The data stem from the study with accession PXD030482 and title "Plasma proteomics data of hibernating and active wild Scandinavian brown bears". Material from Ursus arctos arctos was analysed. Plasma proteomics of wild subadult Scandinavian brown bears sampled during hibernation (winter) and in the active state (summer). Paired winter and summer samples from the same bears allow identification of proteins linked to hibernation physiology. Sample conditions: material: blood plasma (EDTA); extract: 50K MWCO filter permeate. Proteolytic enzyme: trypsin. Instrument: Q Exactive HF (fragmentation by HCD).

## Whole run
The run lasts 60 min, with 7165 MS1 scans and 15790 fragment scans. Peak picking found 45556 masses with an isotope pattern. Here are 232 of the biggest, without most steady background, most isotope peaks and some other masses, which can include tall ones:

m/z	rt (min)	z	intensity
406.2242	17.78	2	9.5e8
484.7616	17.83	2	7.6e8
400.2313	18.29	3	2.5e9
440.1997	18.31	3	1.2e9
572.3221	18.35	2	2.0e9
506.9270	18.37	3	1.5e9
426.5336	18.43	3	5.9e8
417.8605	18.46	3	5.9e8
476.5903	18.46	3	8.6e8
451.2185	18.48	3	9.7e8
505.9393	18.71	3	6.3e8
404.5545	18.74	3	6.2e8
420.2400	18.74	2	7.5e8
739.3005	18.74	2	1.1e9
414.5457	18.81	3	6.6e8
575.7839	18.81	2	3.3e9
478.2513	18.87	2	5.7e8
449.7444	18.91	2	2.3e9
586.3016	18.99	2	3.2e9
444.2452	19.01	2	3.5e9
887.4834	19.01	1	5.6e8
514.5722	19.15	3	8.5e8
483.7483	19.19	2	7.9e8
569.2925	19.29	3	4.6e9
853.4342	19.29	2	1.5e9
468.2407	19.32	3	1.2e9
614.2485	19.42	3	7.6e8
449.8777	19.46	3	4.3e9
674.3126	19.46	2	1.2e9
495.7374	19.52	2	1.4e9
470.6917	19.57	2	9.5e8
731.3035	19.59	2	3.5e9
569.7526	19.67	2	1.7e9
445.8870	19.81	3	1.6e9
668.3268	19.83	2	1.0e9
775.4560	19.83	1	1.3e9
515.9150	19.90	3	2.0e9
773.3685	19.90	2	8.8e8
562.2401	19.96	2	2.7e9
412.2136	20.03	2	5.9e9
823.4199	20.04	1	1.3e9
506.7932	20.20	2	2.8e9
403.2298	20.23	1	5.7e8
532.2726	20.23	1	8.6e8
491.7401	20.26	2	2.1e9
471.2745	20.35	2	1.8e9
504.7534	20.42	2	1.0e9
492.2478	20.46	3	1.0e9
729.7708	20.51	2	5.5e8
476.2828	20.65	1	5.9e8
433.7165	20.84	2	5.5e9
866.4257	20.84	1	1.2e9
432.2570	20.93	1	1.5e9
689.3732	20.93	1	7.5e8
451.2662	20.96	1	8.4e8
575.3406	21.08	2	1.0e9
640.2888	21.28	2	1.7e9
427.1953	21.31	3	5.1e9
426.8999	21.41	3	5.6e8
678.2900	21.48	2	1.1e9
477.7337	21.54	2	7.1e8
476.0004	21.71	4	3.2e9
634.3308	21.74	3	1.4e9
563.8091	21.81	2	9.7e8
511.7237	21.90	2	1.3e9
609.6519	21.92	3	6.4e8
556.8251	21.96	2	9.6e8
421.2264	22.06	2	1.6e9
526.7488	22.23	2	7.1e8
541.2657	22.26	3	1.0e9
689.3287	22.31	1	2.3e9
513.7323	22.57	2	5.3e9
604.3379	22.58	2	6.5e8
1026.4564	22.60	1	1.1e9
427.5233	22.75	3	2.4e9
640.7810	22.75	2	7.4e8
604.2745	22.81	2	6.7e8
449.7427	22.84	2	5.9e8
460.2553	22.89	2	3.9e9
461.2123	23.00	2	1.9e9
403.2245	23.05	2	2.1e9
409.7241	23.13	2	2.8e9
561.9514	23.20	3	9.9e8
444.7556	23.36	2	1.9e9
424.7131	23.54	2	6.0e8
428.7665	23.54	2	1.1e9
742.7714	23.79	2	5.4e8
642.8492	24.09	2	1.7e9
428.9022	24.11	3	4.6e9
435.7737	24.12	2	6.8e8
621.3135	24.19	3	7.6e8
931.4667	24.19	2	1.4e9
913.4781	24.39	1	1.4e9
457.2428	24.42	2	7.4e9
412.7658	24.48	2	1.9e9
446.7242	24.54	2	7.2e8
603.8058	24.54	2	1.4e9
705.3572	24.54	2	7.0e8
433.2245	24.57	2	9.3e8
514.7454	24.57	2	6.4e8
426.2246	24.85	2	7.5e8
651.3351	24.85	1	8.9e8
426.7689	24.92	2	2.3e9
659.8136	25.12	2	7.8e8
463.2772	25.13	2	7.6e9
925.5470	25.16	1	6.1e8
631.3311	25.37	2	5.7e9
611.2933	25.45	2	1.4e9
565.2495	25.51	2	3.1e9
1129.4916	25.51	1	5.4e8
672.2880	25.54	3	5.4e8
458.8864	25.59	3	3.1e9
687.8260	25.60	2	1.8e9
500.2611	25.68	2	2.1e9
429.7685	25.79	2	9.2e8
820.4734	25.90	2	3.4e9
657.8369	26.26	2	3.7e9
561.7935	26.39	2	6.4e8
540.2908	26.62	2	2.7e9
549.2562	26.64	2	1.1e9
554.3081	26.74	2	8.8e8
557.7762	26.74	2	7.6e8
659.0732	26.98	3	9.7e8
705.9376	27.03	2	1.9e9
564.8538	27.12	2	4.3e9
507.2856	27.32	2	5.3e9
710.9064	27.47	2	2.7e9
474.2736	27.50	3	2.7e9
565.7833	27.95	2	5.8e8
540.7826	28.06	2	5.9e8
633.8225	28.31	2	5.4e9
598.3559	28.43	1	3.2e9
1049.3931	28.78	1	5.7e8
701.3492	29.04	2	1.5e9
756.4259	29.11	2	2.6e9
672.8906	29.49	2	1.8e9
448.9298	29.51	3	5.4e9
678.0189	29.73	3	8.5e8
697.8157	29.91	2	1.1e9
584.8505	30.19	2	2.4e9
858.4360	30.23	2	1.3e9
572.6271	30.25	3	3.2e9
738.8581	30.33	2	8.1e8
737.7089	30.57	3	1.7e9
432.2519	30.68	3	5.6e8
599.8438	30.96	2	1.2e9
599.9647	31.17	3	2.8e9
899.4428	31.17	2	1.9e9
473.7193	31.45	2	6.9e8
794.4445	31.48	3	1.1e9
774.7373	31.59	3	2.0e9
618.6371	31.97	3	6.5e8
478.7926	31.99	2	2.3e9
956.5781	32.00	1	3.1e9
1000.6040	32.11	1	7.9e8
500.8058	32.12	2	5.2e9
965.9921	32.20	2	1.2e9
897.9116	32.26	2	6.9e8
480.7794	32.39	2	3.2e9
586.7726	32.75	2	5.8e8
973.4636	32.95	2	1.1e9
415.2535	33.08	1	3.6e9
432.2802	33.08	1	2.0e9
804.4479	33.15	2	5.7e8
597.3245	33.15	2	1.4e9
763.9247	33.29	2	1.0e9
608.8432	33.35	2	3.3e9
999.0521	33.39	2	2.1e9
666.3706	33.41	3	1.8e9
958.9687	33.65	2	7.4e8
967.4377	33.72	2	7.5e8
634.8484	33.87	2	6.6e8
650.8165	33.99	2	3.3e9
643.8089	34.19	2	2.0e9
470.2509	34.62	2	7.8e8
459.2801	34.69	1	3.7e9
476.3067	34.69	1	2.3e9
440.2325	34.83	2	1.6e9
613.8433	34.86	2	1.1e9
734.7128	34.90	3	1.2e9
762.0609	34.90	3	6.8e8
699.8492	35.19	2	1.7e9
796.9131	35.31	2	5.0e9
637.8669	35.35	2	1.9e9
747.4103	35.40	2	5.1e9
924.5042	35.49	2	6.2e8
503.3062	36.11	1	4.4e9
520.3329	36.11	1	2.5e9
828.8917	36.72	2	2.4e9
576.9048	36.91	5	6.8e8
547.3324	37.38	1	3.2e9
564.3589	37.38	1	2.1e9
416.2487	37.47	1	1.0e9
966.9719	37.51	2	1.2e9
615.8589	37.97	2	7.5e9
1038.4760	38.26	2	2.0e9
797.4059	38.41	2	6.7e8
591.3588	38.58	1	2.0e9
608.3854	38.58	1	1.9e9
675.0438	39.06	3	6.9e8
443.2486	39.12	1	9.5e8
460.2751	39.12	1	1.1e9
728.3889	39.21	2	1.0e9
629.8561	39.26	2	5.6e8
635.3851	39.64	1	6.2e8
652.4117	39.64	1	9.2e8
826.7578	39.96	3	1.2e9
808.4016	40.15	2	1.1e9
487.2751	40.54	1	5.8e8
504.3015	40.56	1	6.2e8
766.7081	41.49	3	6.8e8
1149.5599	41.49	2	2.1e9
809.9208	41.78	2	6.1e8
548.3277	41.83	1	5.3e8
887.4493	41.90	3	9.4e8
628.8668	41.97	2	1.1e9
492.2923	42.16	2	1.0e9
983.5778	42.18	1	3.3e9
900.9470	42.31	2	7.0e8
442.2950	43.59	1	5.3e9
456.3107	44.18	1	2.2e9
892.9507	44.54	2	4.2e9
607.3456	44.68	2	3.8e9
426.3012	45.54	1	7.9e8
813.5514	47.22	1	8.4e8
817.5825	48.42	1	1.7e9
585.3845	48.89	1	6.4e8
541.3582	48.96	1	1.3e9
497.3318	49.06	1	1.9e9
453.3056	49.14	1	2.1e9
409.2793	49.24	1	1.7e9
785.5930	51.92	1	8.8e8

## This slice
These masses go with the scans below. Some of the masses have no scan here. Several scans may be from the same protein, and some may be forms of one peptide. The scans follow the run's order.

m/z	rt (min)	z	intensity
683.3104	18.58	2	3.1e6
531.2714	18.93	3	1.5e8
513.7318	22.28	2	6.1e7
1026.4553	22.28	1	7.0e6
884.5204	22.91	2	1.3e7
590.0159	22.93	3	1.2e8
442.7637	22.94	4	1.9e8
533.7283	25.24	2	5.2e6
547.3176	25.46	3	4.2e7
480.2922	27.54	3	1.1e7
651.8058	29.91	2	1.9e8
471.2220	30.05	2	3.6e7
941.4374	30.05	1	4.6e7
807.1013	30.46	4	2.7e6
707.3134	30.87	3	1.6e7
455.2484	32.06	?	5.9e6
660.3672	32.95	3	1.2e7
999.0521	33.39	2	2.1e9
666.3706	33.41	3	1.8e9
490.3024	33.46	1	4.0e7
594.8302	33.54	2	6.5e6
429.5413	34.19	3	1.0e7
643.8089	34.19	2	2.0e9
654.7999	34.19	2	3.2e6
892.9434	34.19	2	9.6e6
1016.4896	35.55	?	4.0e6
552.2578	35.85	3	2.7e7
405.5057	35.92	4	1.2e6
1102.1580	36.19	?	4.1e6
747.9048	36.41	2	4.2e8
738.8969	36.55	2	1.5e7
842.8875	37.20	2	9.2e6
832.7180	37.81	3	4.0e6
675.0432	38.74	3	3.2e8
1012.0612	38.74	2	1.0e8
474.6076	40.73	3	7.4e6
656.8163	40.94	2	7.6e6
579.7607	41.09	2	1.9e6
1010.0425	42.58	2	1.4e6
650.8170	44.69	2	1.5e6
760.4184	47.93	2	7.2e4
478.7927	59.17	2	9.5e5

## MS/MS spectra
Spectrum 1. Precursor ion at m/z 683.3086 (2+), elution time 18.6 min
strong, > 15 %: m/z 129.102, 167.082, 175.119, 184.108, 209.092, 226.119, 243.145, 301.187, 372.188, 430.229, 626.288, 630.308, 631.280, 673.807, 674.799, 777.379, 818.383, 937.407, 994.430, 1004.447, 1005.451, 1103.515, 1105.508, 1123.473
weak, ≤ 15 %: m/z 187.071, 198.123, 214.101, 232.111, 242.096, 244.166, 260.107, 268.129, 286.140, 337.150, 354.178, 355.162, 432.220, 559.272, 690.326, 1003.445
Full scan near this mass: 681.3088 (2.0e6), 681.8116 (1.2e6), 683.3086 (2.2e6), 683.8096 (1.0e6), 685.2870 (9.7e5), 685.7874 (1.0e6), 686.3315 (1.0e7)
Top hit: NKEGC[Carbamidomethyl]FAEEGPK 99%
Peak assignments:
y2 +PK 244.166
y3 +G 301.187
y4 +E 430.229
y5 +E 559.272
y6 +A 630.308
y7 +F 777.379
y8 +C[Carbamidomethyl] 937.407
y9 +G 994.430
y10 +E 1123.473
y11++ +K 626.288
b2 +NK 243.145
b3 +E 372.188
y1-H2O 129.102
b2-NH3 226.119
b3-H2O 354.178
b3-NH3 355.162
precursor-NH3++ 674.799
int EG 187.071

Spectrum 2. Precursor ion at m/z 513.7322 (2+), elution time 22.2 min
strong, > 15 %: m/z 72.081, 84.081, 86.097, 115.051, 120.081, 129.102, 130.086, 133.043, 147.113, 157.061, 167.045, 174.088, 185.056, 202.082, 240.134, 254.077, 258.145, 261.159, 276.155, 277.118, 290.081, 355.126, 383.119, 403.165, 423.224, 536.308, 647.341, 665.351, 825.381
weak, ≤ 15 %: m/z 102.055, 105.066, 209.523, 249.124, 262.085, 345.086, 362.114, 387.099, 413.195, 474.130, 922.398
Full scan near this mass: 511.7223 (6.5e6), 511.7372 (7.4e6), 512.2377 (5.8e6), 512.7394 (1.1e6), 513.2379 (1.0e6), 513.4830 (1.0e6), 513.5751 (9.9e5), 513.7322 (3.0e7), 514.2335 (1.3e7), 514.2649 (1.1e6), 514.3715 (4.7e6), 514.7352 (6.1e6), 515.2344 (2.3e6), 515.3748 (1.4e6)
Top hit: SNC[Carbamidomethyl]ELFEK 99%
Peak assignments:
y1 +K 147.113
y2 +E 276.155
y3 +F 423.224
y4 +L 536.308
y5 +E 665.351
y6 +C[Carbamidomethyl] 825.381
y6++ 413.195
b2 +SN 202.082
b3 +C[Carbamidomethyl] 362.114
y1-H2O 129.102
y1-NH3 130.086
y2-H2O 258.145
y5-H2O 647.341
y7-NH3 922.398
b2-NH3 185.056
b3-NH3 345.086
b4-NH3 474.130
a2 174.088
int FE-CO 249.124
int LF 261.159
int C[Carbamidomethyl]E-CO 262.085
int FE 277.118
int C[Carbamidomethyl]E 290.081
int C[Carbamidomethyl]EL 403.165
immonium K-NH3 84.081
immonium L/I 86.097
immonium E 102.055
immonium F 120.081
immonium C(cam) 133.043

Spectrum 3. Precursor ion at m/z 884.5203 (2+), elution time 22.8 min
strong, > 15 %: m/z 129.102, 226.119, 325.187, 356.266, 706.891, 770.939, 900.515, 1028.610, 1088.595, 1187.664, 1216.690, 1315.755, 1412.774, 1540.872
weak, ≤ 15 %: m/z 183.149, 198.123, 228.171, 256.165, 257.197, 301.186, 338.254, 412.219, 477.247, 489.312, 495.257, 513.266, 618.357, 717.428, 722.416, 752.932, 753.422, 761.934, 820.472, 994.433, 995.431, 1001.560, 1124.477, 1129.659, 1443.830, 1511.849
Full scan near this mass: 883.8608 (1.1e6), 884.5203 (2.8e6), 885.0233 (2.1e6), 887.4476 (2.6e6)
Top hit: KVPQVSTPTLVEVSRK 99%
Peak assignments:
y4 489.312
y5 +E 618.357
y6 +V 717.428
y9 +PTL 1028.610
y10 +T 1129.659
y11 +S 1216.690
y12 +V 1315.755
y13 +Q 1443.830
y13++ 722.416
y14 +P 1540.872
y14++ 770.939
y15++ +V 820.472
b2 +KV 228.171
y1-H2O 129.102
y14-H2O++ 761.934
int PQ-CO 198.123
int PQ 226.119
int VPQ 325.187
int PQVS 412.219
int PQVST 513.266

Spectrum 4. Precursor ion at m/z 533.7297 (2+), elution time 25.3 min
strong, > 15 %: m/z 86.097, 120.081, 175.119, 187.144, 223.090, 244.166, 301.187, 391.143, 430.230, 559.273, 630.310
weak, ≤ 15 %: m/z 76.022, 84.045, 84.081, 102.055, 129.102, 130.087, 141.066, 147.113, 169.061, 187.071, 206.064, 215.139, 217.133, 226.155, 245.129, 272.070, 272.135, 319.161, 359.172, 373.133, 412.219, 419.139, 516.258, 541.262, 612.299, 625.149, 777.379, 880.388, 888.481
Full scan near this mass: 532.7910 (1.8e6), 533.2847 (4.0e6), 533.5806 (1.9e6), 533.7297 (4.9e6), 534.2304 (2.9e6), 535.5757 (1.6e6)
Compared with scan 1, this peptide measures about 299.16 Da lighter. Shared peaks include scan 1's y2, y3, y4, y5, y6 and y7.
Top hit: EGCFAEEGPK 99%
Peak assignments:
y1 +K 147.113
y2 +P 244.166
y3 +G 301.187
y4 +E 430.230
y5 +E 559.273
y6 +A 630.310
y7 +F 777.379
y8 +C 880.388
b2 +EG 187.071
y1-H2O 129.102
y1-NH3 130.087
y2-H2O 226.155
y4-H2O 412.219
y5-H2O 541.262
y6-H2O 612.299
b2-H2O 169.061
b3-H2O 272.070
b4-H2O 419.139
a1 102.055
immonium E-H2O 84.045
immonium K-NH3 84.081
immonium F 120.081

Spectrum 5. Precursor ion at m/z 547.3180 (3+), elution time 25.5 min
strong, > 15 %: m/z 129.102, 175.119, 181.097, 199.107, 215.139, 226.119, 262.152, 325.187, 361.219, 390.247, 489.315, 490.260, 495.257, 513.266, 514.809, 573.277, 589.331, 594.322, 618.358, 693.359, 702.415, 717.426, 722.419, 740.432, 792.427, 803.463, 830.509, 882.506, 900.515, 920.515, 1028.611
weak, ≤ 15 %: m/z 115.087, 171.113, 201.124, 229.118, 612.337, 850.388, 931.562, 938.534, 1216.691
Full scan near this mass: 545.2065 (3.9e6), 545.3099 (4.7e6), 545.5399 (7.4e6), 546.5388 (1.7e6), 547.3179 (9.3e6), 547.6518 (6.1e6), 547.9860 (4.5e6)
Relative to scan 3, this peptide measures about 128.09 Da lighter. Shifted by that mass: scan 3's y4 to 361.219 (y3 here), y5 to 490.260 (y4 here), y6 to 589.331 (y5 here), y9 to 900.515 (y8 here).
Top hit: KVPQVSTPTLVEVSR 90%
Peak assignments:
y1 +R 175.119
y2 +S 262.152
y3 +V 361.219
y4 +E 490.260
y5 +V 589.331
y6 +L 702.415
y7 +T 803.463
y8 +P 900.515
b7 740.432
b9 +PT 938.534
y8-H2O 882.506
b7-H2O 722.419
b9-H2O 920.515
int VPQ 325.187
int PQVST 513.266

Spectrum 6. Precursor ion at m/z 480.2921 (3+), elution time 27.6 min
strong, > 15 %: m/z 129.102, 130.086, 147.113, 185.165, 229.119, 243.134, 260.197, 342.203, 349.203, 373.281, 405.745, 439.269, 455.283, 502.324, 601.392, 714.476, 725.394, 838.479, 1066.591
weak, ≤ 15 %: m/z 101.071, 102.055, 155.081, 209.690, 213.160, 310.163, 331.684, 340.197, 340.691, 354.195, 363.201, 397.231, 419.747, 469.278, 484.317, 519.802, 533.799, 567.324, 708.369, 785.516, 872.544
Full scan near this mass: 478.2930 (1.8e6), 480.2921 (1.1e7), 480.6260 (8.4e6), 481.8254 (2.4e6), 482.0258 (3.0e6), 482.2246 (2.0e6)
Top hit: [Gln->pyro-Glu]-QAKKQSALVELLK 99%
Peak assignments:
y1 +K 147.113
y2 +L 260.197
y3 +L 373.281
y4 +E 502.324
y5 +V 601.392
y6 +L 714.476
y7 +A 785.516
y8 +S 872.544
b4 439.269
b5 +Q 567.324
b7 +SA 725.394
b7++ 363.201
b8 +L 838.479
b8++ 419.747
b9++ +V 469.278
b10 +E 1066.591
b10++ 533.799
y1-H2O 129.102
y1-NH3 130.086
y4-H2O 484.317
b7-NH3 708.369
b7-H2O++ 354.195
a2 155.081
int LV-CO 185.165
int LV 213.160
int VE 229.119
int EL 243.134
int LVE 342.203
immonium Q 101.071
immonium E 102.055

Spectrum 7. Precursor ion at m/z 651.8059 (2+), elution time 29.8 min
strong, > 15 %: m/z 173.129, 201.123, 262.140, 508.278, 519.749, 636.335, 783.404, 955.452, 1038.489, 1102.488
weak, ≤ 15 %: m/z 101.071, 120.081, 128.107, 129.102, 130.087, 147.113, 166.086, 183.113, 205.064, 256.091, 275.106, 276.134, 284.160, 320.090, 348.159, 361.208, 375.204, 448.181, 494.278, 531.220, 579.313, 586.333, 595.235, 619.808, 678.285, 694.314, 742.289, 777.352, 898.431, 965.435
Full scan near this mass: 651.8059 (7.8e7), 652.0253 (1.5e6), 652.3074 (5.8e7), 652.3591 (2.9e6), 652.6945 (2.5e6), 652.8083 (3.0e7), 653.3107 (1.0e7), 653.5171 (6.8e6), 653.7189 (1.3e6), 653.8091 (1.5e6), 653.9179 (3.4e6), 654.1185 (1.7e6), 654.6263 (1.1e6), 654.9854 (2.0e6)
Top hit: TVM[Oxidation]GDFGAFVDK 99%
Peak assignments:
y1 +K 147.113
y2 +D 262.140
y3 +V 361.208
y4 +F 508.278
y5 +A 579.313
y6 +G 636.335
y7 +F 783.404
y8 +D 898.431
y9 +G 955.452
y10 +M[Oxidation] 1102.488
b2 +TV 201.123
b3 +M[Oxidation] 348.159
y1-H2O 129.102
y1-NH3 130.087
y10-CH4SO 1038.489
b2-H2O 183.113
b3-CH4SO 284.160
a2 173.129
precursor-CH4SO++ 619.808
int M[Oxidation]G 205.064
int FGA 276.134
int M[Oxidation]GD 320.090
int GAFV 375.204
immonium F 120.081

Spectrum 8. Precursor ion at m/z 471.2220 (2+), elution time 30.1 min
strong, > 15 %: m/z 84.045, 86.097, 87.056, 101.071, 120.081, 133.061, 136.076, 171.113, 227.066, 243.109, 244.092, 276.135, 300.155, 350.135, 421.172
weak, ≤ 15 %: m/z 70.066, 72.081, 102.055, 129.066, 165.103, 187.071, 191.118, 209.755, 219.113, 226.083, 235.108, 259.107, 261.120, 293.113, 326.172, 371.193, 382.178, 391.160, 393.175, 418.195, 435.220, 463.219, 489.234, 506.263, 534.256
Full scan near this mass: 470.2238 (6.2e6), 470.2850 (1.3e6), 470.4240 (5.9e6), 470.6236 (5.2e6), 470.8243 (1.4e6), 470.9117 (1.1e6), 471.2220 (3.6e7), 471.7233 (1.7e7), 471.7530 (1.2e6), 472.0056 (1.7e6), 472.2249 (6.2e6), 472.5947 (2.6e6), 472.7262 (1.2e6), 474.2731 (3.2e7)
Top hit: LGEYAFQN 99%
Peak assignments:
y1 +N 133.061
y2 +Q 261.120
b2 +LG 171.113
b3 +E 300.155
b4 +Y 463.219
b5 +A 534.256
y2-H2O 243.109
y2-NH3 244.092
y3-NH3 391.160
a5 506.263
int GE 187.071
int AF-CO 191.118
int AF 219.113
int YA 235.108
int FQ 276.135
int EY 293.113
int GEY 350.135
int YAF 382.178
int GEYA 421.172
immonium E-H2O 84.045
immonium L/I 86.097
immonium N 87.056
immonium Q 101.071
immonium E 102.055
immonium F 120.081
immonium Y 136.076

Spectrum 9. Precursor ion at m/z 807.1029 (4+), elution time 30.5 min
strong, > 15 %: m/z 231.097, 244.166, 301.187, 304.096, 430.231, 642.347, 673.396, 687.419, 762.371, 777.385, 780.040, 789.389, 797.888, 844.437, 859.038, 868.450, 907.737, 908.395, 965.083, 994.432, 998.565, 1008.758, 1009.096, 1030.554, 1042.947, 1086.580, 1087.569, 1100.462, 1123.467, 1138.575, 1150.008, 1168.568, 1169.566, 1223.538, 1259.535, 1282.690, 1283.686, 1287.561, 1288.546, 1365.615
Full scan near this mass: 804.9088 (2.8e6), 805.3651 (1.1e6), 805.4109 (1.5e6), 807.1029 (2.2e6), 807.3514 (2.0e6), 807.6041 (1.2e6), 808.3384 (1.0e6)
Top hit: TVMGDFGAFVDKC[Carbamidomethyl]C[Carbamidomethyl]AAENKEGC[Carbamidomethyl]FAEEGPK picked at isotope +1 99%
Peak assignments:
y2 +PK 244.166
y3 +G 301.187
y4 +E 430.231
y7 +FAE 777.385
y9 +GC[Carbamidomethyl] 994.432
y10 +E 1123.467
y12 +NK 1365.615
y18++ 1042.947
y19++ +D 1100.462
y20++ +V 1150.008
y21++ +F 1223.538
y23++ +GA 1287.561
y24+++ +F 907.737
y26+++ +GD 965.083
y27+++ +M 1008.758
b9-H2O 908.395
int MGD 304.096
y27+++ isotope 1009.096

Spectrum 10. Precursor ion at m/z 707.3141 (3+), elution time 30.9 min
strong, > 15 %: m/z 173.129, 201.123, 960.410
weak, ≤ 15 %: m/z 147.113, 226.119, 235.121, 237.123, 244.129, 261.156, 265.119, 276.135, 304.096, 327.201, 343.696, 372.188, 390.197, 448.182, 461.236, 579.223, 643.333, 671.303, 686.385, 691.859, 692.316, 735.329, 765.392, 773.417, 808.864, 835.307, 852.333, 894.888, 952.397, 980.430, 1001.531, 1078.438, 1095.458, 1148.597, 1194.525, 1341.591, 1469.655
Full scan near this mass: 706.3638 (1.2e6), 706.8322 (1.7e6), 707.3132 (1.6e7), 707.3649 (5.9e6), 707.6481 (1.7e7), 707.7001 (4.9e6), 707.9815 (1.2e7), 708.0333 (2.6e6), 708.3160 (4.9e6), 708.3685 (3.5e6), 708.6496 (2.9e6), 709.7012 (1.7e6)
Top hit: TVMGDFGAFVDKC[Carbamidomethyl]C[Carbamidomethyl]AAENK 99%
Peak assignments:
y1 +K 147.113
y2 +N 261.156
y3 +E 390.197
y4 +A 461.236
y7 +C[Carbamidomethyl]C[Carbamidomethyl]A 852.333
y8 +K 980.430
y9 +D 1095.458
y10 +V 1194.525
y11 +F 1341.591
y11++ 671.303
y13 +GA 1469.655
y13++ 735.329
y14++ +F 808.864
y16++ +GD 894.888
y17++ +M 960.410
b2 +TV 201.123
y2-NH3 244.129
y3-H2O 372.188
y7-NH3 835.307
y9-NH3 1078.438
a2 173.129
int FGA 276.135
int MGD 304.096

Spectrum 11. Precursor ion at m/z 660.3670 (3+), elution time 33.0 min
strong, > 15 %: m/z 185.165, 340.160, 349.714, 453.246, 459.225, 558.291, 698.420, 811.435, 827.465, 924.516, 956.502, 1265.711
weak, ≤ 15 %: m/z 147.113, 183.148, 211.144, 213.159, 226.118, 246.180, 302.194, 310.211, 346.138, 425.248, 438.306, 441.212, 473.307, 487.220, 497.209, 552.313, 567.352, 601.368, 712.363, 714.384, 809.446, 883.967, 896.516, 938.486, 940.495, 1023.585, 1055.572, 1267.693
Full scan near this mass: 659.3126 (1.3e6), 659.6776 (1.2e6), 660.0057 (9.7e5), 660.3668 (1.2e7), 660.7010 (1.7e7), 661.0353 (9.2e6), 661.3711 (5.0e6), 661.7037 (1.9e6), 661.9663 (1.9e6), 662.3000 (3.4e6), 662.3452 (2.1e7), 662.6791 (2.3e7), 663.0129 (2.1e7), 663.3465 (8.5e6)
Top hit: VLD[Dehydrated]EFKPLVEEPQNLVK 70% / VLDE[Dehydrated]FKPLVEEPQNLVK 15%
Same sequence; the site is what is uncertain.
Peak assignments under the best match:
y1 +K 147.113
y2 +V 246.180
y4 +NL 473.307
y5 +Q 601.368
y6 +P 698.420
y6++ 349.714
y7 +E 827.465
y8 +E 956.502
y9 +V 1055.572
y11 +PL 1265.711
y15++ 883.967
y16++ +L 940.495
b2 +VL 213.159
b6 714.384
b7 +P 811.435
b8 +L 924.516
b9 +V 1023.585
y7-H2O 809.446
y8-H2O 938.486
a2 185.165
int PL-CO 183.148
int PL 211.144
int PQ 226.118
int PLV 310.211
int PQN 340.160
int KPLV 438.306
int PQNL 453.246
int LD[Dehydrated]EF 487.220
int PQNLV 552.313

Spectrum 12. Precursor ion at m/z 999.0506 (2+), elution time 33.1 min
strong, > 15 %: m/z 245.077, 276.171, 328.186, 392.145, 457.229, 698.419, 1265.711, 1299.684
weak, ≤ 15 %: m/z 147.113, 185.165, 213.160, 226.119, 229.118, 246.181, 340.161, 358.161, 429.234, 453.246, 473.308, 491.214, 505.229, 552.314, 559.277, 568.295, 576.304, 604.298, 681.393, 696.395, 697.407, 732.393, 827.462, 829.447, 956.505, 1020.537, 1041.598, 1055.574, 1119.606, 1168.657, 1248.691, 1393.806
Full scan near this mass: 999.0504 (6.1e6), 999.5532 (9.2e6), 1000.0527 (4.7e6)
Top hit: VLDEFKPLVEEPQNLVK 99%
Peak assignments:
y1 +K 147.113
y2 +V 246.181
y4 +NL 473.308
y6 +PQ 698.419
y7 +E 827.462
y8 +E 956.505
y9 +V 1055.574
y10 +L 1168.657
y11 +P 1265.711
y12 +K 1393.806
y12++ 697.407
b2 +VL 213.160
b3 +D 328.186
b4 +E 457.229
b5 +F 604.298
b6 +K 732.393
b7 +P 829.447
b9 +LV 1041.598
b11 +EE 1299.684
y6-NH3 681.393
y11-NH3 1248.691
a2 185.165
a4 429.234
a5 576.304
int PQ 226.119
int LD 229.118
int DE 245.077
int FK 276.171
int PQN 340.161
int LDE 358.161
int DEF 392.145
int PQNL 453.246
int LDEF 505.229
int PQNLV 552.314
int PLVEE 568.295

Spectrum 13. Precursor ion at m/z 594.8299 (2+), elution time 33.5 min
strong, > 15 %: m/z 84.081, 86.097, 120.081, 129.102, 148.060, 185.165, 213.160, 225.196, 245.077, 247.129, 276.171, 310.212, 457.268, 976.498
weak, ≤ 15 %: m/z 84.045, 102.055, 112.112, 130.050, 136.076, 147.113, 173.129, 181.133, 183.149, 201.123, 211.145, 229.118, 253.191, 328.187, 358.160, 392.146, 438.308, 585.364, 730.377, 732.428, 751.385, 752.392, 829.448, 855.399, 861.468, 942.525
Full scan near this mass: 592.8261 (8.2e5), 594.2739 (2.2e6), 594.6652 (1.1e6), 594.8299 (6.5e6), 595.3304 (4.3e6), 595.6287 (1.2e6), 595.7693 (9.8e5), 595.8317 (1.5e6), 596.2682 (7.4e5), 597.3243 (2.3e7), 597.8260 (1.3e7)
Relative to scan 12, the neutral mass is about 808.44 Da lighter. Recurring here: scan 12's b2, b3 and b7. Moved by the same mass: that scan's y8 to 148.060 (y1 here), y9 to 247.129 (y2 here), y11 to 457.268 (y4 here), y12 to 585.364 (y5 here).
Top hit: VLDEFKPLVE 99%
Peak assignments:
y1 +E 148.060
y2 +V 247.129
y4 +PL 457.268
y5 +K 585.364
y6 +F 732.428
y7 +E 861.468
y8 +D 976.498
b2 +VL 213.160
b3 +D 328.187
b7 829.448
b8 +L 942.525
y1-H2O 130.050
y2-H2O 229.118
a2 185.165
int PL-CO 183.149
int PL 211.145
int DE 245.077
int FK 276.171
int PLV 310.212
int LDE 358.160
int DEF 392.146
int KPLV 438.308
immonium E-H2O 84.045
immonium K-NH3 84.081
immonium L/I 86.097
immonium E 102.055
immonium F 120.081

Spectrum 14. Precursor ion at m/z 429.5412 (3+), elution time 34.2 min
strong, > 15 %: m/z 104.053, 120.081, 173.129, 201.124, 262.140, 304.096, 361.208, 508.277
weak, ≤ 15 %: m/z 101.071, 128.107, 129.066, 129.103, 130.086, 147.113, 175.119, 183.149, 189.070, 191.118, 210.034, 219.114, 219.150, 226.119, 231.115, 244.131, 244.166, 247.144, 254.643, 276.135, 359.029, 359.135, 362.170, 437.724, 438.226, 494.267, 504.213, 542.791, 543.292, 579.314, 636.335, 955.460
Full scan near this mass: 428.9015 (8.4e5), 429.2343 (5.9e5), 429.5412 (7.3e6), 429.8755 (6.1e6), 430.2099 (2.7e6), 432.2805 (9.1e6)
Compared with scan 7, this peptide measures about 16.00 Da lighter. The peaks in common include that scan's b2, y1, y2, y3, y4, y5, y6 and y9.
Top hit: TVMGDFGAFVDK 99%
Peak assignments:
y1 +K 147.113
y2 +D 262.140
y3 +V 361.208
y4 +F 508.277
y4++ 254.643
y5 +A 579.314
y6 +G 636.335
y9 +GDF 955.460
b2 +TV 201.124
b5 +MGD 504.213
y1-H2O 129.103
y1-NH3 130.086
y2-H2O 244.131
a2 173.129
int GA-CO 101.071
int GA 129.066
int MG 189.070
int AF-CO 191.118
int AF 219.114
int FV-CO 219.150
int VM 231.115
int FV 247.144
int FGA 276.135
int MGD 304.096
int FVD 362.170
immonium M 104.053
immonium F 120.081

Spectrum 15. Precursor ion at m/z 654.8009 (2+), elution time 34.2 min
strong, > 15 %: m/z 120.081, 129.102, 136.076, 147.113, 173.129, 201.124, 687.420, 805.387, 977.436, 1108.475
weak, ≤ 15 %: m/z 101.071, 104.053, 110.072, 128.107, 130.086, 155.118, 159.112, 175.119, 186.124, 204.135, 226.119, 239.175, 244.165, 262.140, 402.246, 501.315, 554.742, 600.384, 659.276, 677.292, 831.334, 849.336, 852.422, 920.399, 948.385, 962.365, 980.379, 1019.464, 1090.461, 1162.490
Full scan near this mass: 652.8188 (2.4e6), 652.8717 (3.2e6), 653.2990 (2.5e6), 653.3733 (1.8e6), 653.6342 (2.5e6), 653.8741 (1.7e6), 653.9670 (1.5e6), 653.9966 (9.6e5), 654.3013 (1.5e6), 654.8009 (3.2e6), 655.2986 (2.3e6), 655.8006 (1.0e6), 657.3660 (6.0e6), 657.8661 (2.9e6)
Compared with scan 14, the neutral mass is about 21.99 Da heavier. Shared peaks include scan 14's b2, y1 and y2. Moved by the same mass: scan 14's y9 to 977.436.
Top hit: TVMGDFGAFVDK, carrying a sodium ion in place of a proton (+21.982 Da) at an undetermined site 90%
Peak assignments:
y1 +K 147.113
y2 +D 262.140
y9 977.436
y10 +M 1108.475
y10++ 554.742
b2 +TV 201.124
b9 948.385
b11 +VD 1162.490
y1-H2O 129.102
y1-NH3 130.086
y10-H2O 1090.461
a2 173.129
a9 920.399
immonium M 104.053
immonium F 120.081

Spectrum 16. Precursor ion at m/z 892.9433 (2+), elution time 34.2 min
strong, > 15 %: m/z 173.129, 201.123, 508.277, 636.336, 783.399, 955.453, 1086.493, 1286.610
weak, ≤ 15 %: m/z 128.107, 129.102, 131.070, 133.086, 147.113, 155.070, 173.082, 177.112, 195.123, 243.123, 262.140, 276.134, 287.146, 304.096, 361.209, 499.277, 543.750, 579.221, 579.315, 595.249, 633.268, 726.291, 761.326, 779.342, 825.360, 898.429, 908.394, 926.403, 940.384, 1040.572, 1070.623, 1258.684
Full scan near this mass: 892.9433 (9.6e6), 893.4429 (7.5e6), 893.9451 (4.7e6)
Compared with scan 14, this peptide measures about 498.27 Da heavier. The peaks in common include scan 14's y1, y2, y3, y4, y5, y6 and y9.
Top hit: EQLKTVMGDFGAFVDK 90%
Peak assignments:
y1 +K 147.113
y2 +D 262.140
y3 +V 361.209
y4 +F 508.277
y5 +A 579.315
y6 +G 636.336
y7 +F 783.399
y8 +D 898.429
y9 +G 955.453
y10 +M 1086.493
y10++ 543.750
y12 +TV 1286.610
y1-H2O 129.102
int TV-CO 173.129
int TV 201.123
int FGA 276.134
int MGD 304.096

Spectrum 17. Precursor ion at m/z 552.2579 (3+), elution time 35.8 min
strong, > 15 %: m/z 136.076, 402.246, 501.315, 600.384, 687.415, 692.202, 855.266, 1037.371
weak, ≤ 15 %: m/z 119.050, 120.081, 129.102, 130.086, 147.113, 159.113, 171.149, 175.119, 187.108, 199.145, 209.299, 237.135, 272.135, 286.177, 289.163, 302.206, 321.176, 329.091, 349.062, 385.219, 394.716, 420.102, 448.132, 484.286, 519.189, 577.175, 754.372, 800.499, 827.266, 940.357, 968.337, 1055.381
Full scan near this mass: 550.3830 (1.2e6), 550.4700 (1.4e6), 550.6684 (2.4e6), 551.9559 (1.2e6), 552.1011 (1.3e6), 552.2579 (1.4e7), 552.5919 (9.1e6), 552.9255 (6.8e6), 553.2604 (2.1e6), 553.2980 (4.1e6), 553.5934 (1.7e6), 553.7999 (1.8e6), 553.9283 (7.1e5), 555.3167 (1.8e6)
Top hit: M[Oxidation]S[Dehydrated]C[Carbamidomethyl]AEDYLSVVLNR 70% / M[Oxidation]SC[Carbamidomethyl]AED[Dehydrated]YLSVVLNR 15% / M[Oxidation]SC[Carbamidomethyl]AE[Dehydrated]DYLSVVLNR 5%
Same sequence; the site is what is uncertain.
Peak assignments under the best match:
y1 +R 175.119
y2 +N 289.163
y3 +L 402.246
y4 +V 501.315
y5 +V 600.384
y6 +S 687.415
y7 +L 800.499
y13++ 754.372
b4 448.132
b5 +E 577.175
b6 +D 692.202
b7 +Y 855.266
b9 +LS 1055.381
y2-NH3 272.135
y3-NH3 385.219
y4-NH3 484.286
b9-H2O 1037.371
a7 827.266
int SV-CO 159.113
int VV-CO 171.149
int SV 187.108
int VV 199.145
int SVV 286.177
immonium Y 136.076

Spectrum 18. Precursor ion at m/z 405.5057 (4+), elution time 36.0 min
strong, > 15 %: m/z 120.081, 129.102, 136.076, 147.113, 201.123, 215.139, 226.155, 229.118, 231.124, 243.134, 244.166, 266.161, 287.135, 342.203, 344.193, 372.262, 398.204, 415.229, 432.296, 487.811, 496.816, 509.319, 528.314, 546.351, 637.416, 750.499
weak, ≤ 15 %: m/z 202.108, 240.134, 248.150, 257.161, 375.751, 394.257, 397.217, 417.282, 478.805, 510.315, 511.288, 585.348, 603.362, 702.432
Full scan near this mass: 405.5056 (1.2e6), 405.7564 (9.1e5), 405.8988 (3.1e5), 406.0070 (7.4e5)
Top hit: KQSALVELLKHKPK 99%
Peak assignments:
y1 +K 147.113
y2 +P 244.166
y3 +K 372.262
y4 +H 509.319
y5 +K 637.416
y6 +L 750.499
y6++ 375.751
y7++ +L 432.296
y8++ +E 496.816
y9++ +V 546.351
b2 +KQ 257.161
b3 +S 344.193
b4 +A 415.229
b5 +L 528.314
y1-H2O 129.102
y2-H2O 226.155
y8-H2O++ 487.811
b2-NH3 240.134
b2-H2O++ 120.081
b4-H2O 397.217
b4-NH3 398.204
b5-NH3 511.288
int VE-CO 201.123
int EL-CO 215.139
int VE 229.118
int EL 243.134
int KH 266.161
int QSA 287.135
int LVE 342.203
int KHK 394.257

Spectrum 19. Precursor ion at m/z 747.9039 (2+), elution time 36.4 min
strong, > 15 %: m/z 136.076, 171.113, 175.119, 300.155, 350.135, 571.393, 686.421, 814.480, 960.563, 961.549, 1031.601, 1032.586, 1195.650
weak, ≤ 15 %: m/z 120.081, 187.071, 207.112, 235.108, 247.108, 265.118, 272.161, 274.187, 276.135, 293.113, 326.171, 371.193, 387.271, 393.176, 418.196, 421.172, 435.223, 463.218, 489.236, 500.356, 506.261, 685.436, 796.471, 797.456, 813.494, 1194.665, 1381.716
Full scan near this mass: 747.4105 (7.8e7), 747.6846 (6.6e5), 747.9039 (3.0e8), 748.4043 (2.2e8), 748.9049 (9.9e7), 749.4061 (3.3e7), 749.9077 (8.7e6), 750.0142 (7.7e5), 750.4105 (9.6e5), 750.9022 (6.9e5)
Relative to scan 8, the neutral mass is about 553.36 Da heavier. The peaks in common include that scan's b2, b3 and b4. Shifted by that mass: that scan's y1 to 686.421 (y6 here), y2 to 814.480 (y7 here).
Top hit: LGEYAFQN[Deamidated]ALLVR 98%
Peak assignments:
y1 +R 175.119
y2 +V 274.187
y3 +L 387.271
y4 +L 500.356
y5 +A 571.393
y6 +N[Deamidated] 686.421
y7 +Q 814.480
y8 +F 961.549
y9 +A 1032.586
y10 +Y 1195.650
y12 +GE 1381.716
b2 +LG 171.113
b3 +E 300.155
b4 +Y 463.218
y7-NH3 797.456
a3 272.161
a4 435.223
int GE 187.071
int YA-CO 207.112
int YA 235.108
int EY-CO 265.118
int FQ 276.135
int EY 293.113
int GEY 350.135
int GEYA 421.172
immonium F 120.081
immonium Y 136.076

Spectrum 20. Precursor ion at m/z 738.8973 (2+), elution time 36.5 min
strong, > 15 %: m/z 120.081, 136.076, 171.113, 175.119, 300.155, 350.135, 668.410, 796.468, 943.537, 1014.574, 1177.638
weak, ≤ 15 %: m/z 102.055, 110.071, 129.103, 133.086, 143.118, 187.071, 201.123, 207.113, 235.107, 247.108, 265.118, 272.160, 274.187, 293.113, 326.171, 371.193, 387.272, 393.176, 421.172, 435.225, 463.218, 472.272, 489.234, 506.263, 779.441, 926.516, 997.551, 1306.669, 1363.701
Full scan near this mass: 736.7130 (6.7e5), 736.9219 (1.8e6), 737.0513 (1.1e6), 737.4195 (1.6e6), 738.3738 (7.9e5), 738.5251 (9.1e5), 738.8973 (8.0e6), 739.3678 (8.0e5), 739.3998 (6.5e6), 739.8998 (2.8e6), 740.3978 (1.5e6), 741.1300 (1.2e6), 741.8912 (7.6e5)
Relative to scan 19, this peptide measures about 18.01 Da lighter. The peaks in common include that scan's b2, b3, b4, y1, y2 and y3. Shifted by that mass: that scan's y6 to 668.410, y7 to 796.468, y8 to 943.537, y9 to 1014.574, y10 to 1177.638.
Top hit: LGEYAFQN[Ammonia-loss]ALLVR 70% / other 30%
Peak assignments:
y1 +R 175.119
y2 +V 274.187
y3 +L 387.272
y6 +N[Ammonia-loss]AL 668.410
y7 +Q 796.468
y8 +F 943.537
y8++ 472.272
y9 +A 1014.574
y10 +Y 1177.638
y11 +E 1306.669
y12 +G 1363.701
b2 +LG 171.113
b3 +E 300.155
b4 +Y 463.218
y7-NH3 779.441
y8-NH3 926.516
y9-NH3 997.551
a2 143.118
a3 272.160
a4 435.225
int GE 187.071
int YA-CO 207.113
int YA 235.107
int EY-CO 265.118
int EY 293.113
int GEY 350.135
int GEYA 421.172
immonium E 102.055
immonium F 120.081
immonium Y 136.076

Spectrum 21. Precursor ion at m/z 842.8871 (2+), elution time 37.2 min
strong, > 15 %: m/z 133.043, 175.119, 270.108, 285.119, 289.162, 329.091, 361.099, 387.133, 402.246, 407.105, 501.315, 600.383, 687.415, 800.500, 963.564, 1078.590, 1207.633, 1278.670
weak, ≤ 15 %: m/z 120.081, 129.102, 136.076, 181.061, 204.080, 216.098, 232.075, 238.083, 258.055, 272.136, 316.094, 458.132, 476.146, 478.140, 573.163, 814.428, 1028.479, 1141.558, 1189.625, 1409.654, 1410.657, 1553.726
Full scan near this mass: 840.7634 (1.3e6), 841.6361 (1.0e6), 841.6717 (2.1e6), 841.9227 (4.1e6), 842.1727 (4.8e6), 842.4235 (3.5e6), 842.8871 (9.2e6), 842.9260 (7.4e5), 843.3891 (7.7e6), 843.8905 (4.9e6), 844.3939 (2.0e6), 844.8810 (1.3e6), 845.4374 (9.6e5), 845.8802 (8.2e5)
Top hit: MS[Formyl]C[Carbamidomethyl]AEDYLSVVLNR 75% / [Formyl]-MSC[Carbamidomethyl]AEDYLSVVLNR 15%
Same sequence; the site is what is uncertain.
Peak assignments under the best match:
y1 +R 175.119
y2 +N 289.162
y3 +L 402.246
y4 +V 501.315
y5 +V 600.383
y6 +S 687.415
y7 +L 800.500
y8 +Y 963.564
y9 +D 1078.590
y10 +E 1207.633
y11 +A 1278.670
y13 +S[Formyl]C[Carbamidomethyl] 1553.726
b3 +MS[Formyl]C[Carbamidomethyl] 407.105
b4 +A 478.140
y2-NH3 272.136
y10-H2O 1189.625
int C[Carbamidomethyl]A-CO 204.080
int C[Carbamidomethyl]A 232.075
int S[Formyl]C[Carbamidomethyl]AE 476.146
immonium C(cam) 133.043
immonium Y 136.076

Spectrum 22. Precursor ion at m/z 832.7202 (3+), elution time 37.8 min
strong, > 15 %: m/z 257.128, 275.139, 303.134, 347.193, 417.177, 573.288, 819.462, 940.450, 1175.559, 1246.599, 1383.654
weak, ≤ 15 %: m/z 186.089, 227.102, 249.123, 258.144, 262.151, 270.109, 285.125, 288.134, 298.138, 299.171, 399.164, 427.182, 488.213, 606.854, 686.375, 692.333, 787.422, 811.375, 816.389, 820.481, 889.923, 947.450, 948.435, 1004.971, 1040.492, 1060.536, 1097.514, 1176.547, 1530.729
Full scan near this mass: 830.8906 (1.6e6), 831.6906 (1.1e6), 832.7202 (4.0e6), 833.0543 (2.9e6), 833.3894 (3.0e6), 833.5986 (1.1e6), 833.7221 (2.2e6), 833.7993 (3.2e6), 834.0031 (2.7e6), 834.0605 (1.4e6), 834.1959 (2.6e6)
Top hit: [Delta:H(2)C(2)]-EFNAETFTFHADLC[Carbamidomethyl]TLPEAEK 85% / other 15%
Peak assignments:
y3 +AEK 347.193
y5 +PE 573.288
y6 +L 686.375
y7 +T 787.422
y8 +C[Carbamidomethyl] 947.450
y9 +L 1060.536
y10 +D 1175.559
y11 +A 1246.599
y12 +H 1383.654
y12++ 692.333
y13 +F 1530.729
y14++ +T 816.389
y15++ +F 889.923
y16++ +T 940.450
y17++ +E 1004.971
y18++ +A 1040.492
y19++ +N 1097.514
b2 +[Delta:H(2)C(2)]-EF 303.134
b3 +N 417.177
b4 +A 488.213
y2-H2O 258.144
b2-H2O 285.125
b3-H2O 399.164
a2 275.139
int NA 186.089
int PE 227.102
int TF 249.123
int PEA 298.138
int PEAE 427.182

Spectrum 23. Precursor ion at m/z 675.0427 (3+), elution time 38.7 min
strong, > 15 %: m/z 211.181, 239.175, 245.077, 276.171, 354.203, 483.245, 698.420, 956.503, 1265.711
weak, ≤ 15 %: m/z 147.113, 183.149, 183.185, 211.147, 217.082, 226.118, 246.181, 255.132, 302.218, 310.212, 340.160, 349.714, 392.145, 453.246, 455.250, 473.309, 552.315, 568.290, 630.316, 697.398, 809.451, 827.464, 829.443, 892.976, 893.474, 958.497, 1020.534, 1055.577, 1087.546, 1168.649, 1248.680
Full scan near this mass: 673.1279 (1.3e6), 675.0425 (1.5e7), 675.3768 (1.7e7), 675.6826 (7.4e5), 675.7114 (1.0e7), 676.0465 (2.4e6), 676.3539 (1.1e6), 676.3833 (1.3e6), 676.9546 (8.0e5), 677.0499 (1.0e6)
Against scan 12, the neutral mass is about 26.02 Da heavier. Recurring here: that scan's y2, y4, y6, y7, y8, y9, y10 and y11. Shifted by that mass: scan 12's b2 to 239.175, b3 to 354.203, b4 to 483.245, b5 to 630.316.
Top hit: [Delta:H(2)C(2)]-VLDEFKPLVEEPQNLVK 90%
Peak assignments:
y1 +K 147.113
y2 +V 246.181
y4 +NL 473.309
y6 +PQ 698.420
y6++ 349.714
y7 +E 827.464
y8 +E 956.503
y9 +V 1055.577
y10 +L 1168.649
y11 +P 1265.711
y15++ 892.976
b2 +[Delta:H(2)C(2)]-VL 239.175
b3 +D 354.203
b4 +E 483.245
b5 +F 630.316
y7-H2O 809.451
y11-NH3 1248.680
a2 211.181
a4 455.250
int DE-CO 217.082
int PQ 226.118
int DE 245.077
int FK 276.171
int PLV 310.212
int PQN 340.160
int DEF 392.145
int PQNL 453.246
int PQNLV 552.315
y15++ isotope 893.474

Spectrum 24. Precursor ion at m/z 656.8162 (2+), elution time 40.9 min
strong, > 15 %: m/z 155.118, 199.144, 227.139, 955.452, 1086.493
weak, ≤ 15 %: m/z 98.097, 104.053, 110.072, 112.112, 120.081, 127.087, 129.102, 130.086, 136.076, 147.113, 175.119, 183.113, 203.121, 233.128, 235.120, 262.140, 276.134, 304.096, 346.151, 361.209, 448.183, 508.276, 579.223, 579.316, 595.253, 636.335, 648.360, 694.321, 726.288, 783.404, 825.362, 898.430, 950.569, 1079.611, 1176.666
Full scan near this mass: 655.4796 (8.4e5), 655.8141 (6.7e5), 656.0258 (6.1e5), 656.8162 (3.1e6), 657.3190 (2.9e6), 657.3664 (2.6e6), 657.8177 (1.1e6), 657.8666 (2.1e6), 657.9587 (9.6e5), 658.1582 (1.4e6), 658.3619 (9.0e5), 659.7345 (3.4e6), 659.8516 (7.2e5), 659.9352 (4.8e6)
Against scan 14, this peptide measures about 26.02 Da heavier. The peaks in common include that scan's y1, y2, y3, y4, y5, y6 and y9. Moved by the same mass: that scan's b2 to 227.139.
Top hit: [Delta:H(2)C(2)]-TVMGDFGAFVDK 75% / other 25%
Peak assignments:
y1 +K 147.113
y2 +D 262.140
y3 +V 361.209
y4 +F 508.276
y5 +A 579.316
y6 +G 636.335
y7 +F 783.404
y8 +D 898.430
y9 +G 955.452
y10 +M 1086.493
b2 +[Delta:H(2)C(2)]-TV 227.139
y1-H2O 129.102
y1-NH3 130.086
a2 199.144
int FGA 276.134
int MGD 304.096
immonium M 104.053
immonium F 120.081

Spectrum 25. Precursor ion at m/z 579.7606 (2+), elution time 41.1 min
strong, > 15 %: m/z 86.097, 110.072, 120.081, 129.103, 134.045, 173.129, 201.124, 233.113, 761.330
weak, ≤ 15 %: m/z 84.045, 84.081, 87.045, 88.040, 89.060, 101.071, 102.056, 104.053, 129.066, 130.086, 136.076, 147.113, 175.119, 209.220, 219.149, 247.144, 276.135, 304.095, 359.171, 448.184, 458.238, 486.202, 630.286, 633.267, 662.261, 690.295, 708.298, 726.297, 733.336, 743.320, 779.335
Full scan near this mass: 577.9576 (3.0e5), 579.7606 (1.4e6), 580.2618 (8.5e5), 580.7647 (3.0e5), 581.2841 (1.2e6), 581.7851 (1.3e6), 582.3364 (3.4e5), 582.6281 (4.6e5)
Relative to scan 14, this peptide measures about 128.10 Da lighter. Shared peaks include scan 14's b2. Shifted by that mass: that scan's y2 to 134.045 (y1 here), y3 to 233.113 (y2 here).
Top hit: TVMGDFGAFVD 99%
Peak assignments:
y1 +D 134.045
y2 +V 233.113
b2 +TV 201.124
b7 708.298
b8 +A 779.335
b5-H2O 486.202
b6-H2O 633.267
b7-H2O 690.295
b8-H2O 761.330
a2 173.129
int GA-CO 101.071
int GA 129.066
int FV-CO 219.149
int FV 247.144
int FGA 276.135
int MGD 304.095
immonium D 88.040
immonium M 104.053
immonium F 120.081

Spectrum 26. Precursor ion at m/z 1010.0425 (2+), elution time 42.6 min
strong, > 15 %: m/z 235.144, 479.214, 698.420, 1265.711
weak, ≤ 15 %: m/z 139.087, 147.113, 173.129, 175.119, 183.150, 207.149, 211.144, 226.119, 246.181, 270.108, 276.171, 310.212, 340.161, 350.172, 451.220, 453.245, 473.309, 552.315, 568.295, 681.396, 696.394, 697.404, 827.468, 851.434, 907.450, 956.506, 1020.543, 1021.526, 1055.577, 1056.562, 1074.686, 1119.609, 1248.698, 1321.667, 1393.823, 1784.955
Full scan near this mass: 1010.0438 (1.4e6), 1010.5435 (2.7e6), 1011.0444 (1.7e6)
Top hit: unassigned

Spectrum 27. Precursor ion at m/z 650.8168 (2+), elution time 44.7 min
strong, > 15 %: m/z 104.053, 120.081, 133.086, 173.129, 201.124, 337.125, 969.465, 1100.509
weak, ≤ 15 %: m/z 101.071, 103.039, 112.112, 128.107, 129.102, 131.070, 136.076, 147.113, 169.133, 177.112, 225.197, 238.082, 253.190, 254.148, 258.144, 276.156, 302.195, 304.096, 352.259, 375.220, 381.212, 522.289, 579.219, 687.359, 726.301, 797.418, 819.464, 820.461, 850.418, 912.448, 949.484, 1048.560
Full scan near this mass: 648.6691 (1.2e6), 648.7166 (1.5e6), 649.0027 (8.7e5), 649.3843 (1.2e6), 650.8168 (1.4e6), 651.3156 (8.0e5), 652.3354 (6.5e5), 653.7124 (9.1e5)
Top hit: no reliable match

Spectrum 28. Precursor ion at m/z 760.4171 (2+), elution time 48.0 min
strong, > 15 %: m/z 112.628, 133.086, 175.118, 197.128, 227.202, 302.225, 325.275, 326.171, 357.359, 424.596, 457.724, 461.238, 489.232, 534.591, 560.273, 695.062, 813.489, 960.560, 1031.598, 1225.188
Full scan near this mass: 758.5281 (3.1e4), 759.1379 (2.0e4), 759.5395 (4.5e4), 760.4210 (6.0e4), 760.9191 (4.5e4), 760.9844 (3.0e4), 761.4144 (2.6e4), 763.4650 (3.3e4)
Top hit: [Delta:H(2)C(2)]-LGEYAFQNALLVR 90%
Peak assignments:
y1 +R 175.118
y7 813.489
y8 +F 960.560
y9 +A 1031.598
b2 +[Delta:H(2)C(2)]-LG 197.128
b3 +E 326.171
b4 +Y 489.232
b5 +A 560.273
a4 461.238

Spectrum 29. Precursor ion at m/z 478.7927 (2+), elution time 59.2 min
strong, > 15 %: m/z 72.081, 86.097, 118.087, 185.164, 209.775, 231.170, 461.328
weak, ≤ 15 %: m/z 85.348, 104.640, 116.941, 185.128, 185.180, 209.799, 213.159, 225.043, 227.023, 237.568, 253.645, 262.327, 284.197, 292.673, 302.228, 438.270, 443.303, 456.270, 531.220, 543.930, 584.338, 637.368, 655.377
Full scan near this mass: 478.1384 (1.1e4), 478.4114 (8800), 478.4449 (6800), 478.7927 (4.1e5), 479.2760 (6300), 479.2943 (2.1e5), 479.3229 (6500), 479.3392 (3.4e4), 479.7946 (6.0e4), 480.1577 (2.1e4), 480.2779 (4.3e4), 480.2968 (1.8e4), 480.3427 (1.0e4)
Top hit: LVATAQAALV 99%
Peak assignments:
y1 +V 118.087
y2 +L 231.170
b2 +LV 213.159
b3 +A 284.197
b6 +TAQ 584.338
b7 +A 655.377
b5-H2O 438.270
b7-H2O 637.368
a2 185.164
int AL 185.128
immonium V 72.081
immonium L/I 86.097

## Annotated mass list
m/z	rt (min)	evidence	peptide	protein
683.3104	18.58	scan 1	NKEGC[Carbamidomethyl]FAEEGPK	ALB
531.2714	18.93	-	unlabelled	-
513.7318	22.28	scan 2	SNC[Carbamidomethyl]ELFEK	ALB
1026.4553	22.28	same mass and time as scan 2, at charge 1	SNC[Carbamidomethyl]ELFEK	ALB
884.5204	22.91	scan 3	KVPQVSTPTLVEVSRK	ALB
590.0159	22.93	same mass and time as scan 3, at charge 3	KVPQVSTPTLVEVSRK	ALB
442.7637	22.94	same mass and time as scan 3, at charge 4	KVPQVSTPTLVEVSRK	ALB
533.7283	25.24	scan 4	EGCFAEEGPK	ALB
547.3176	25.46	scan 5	KVPQVSTPTLVEVSR	ALB
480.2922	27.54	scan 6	[Gln->pyro-Glu]-QAKKQSALVELLK	ALB
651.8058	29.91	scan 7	TVM[Oxidation]GDFGAFVDK	ALB
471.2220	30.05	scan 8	LGEYAFQN	ALB
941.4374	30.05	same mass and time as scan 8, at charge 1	LGEYAFQN	ALB
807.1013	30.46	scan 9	TVMGDFGAFVDKC[Carbamidomethyl]C[Carbamidomethyl]AAENKEGC[Carbamidomethyl]FAEEGPK picked at isotope +1	ALB
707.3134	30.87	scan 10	TVMGDFGAFVDKC[Carbamidomethyl]C[Carbamidomethyl]AAENK	ALB
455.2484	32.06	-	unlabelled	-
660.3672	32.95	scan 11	VLD[Dehydrated]EFKPLVEEPQNLVK (site uncertain)	ALB
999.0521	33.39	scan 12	VLDEFKPLVEEPQNLVK	ALB
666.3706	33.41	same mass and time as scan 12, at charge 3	VLDEFKPLVEEPQNLVK	ALB
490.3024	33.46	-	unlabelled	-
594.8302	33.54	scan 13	VLDEFKPLVE	ALB
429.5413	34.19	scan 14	TVMGDFGAFVDK	ALB
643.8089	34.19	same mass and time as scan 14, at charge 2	TVMGDFGAFVDK	ALB
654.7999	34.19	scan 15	TVMGDFGAFVDK with a sodium ion in place of a proton (+21.982 Da) (unlocalised)	ALB
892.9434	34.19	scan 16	EQLKTVMGDFGAFVDK	ALB
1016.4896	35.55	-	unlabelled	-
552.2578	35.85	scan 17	M[Oxidation]S[Dehydrated]C[Carbamidomethyl]AEDYLSVVLNR (site uncertain)	ALB
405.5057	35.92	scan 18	KQSALVELLKHKPK	ALB
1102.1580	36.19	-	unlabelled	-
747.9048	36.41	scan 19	LGEYAFQN[Deamidated]ALLVR	ALB
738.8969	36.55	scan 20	LGEYAFQN[Ammonia-loss]ALLVR (uncertain)	ALB, if the peptide is right
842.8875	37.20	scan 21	MS[Formyl]C[Carbamidomethyl]AEDYLSVVLNR (site uncertain)	ALB
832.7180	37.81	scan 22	[Delta:H(2)C(2)]-EFNAETFTFHADLC[Carbamidomethyl]TLPEAEK	ALB
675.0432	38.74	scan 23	[Delta:H(2)C(2)]-VLDEFKPLVEEPQNLVK	ALB
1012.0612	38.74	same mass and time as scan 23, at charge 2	[Delta:H(2)C(2)]-VLDEFKPLVEEPQNLVK	ALB
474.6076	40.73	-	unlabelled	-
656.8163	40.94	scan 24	[Delta:H(2)C(2)]-TVMGDFGAFVDK (uncertain)	ALB, if the peptide is right
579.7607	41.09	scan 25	TVMGDFGAFVD	ALB
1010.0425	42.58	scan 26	unlabelled	-
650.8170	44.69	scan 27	unlabelled	-
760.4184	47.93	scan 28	[Delta:H(2)C(2)]-LGEYAFQNALLVR	ALB
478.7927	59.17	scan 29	LVATAQAALV	ALB

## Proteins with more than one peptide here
- Scans 1, 2, 3, 4, 5, 6, 7, 8, 9, 10, 11, 12, 13, 14, 15, 16, 17, 18, 19, 21, 22, 23, 25, 28 and 29: 19 peptides of Albumin (ALB, A0A384C9B0, Ursus maritimus). These scans cover residues 397-434, 438-453, 470-483, 525-562 and 566-608 of its 608 residues. Scans 20 and 24 may belong here too.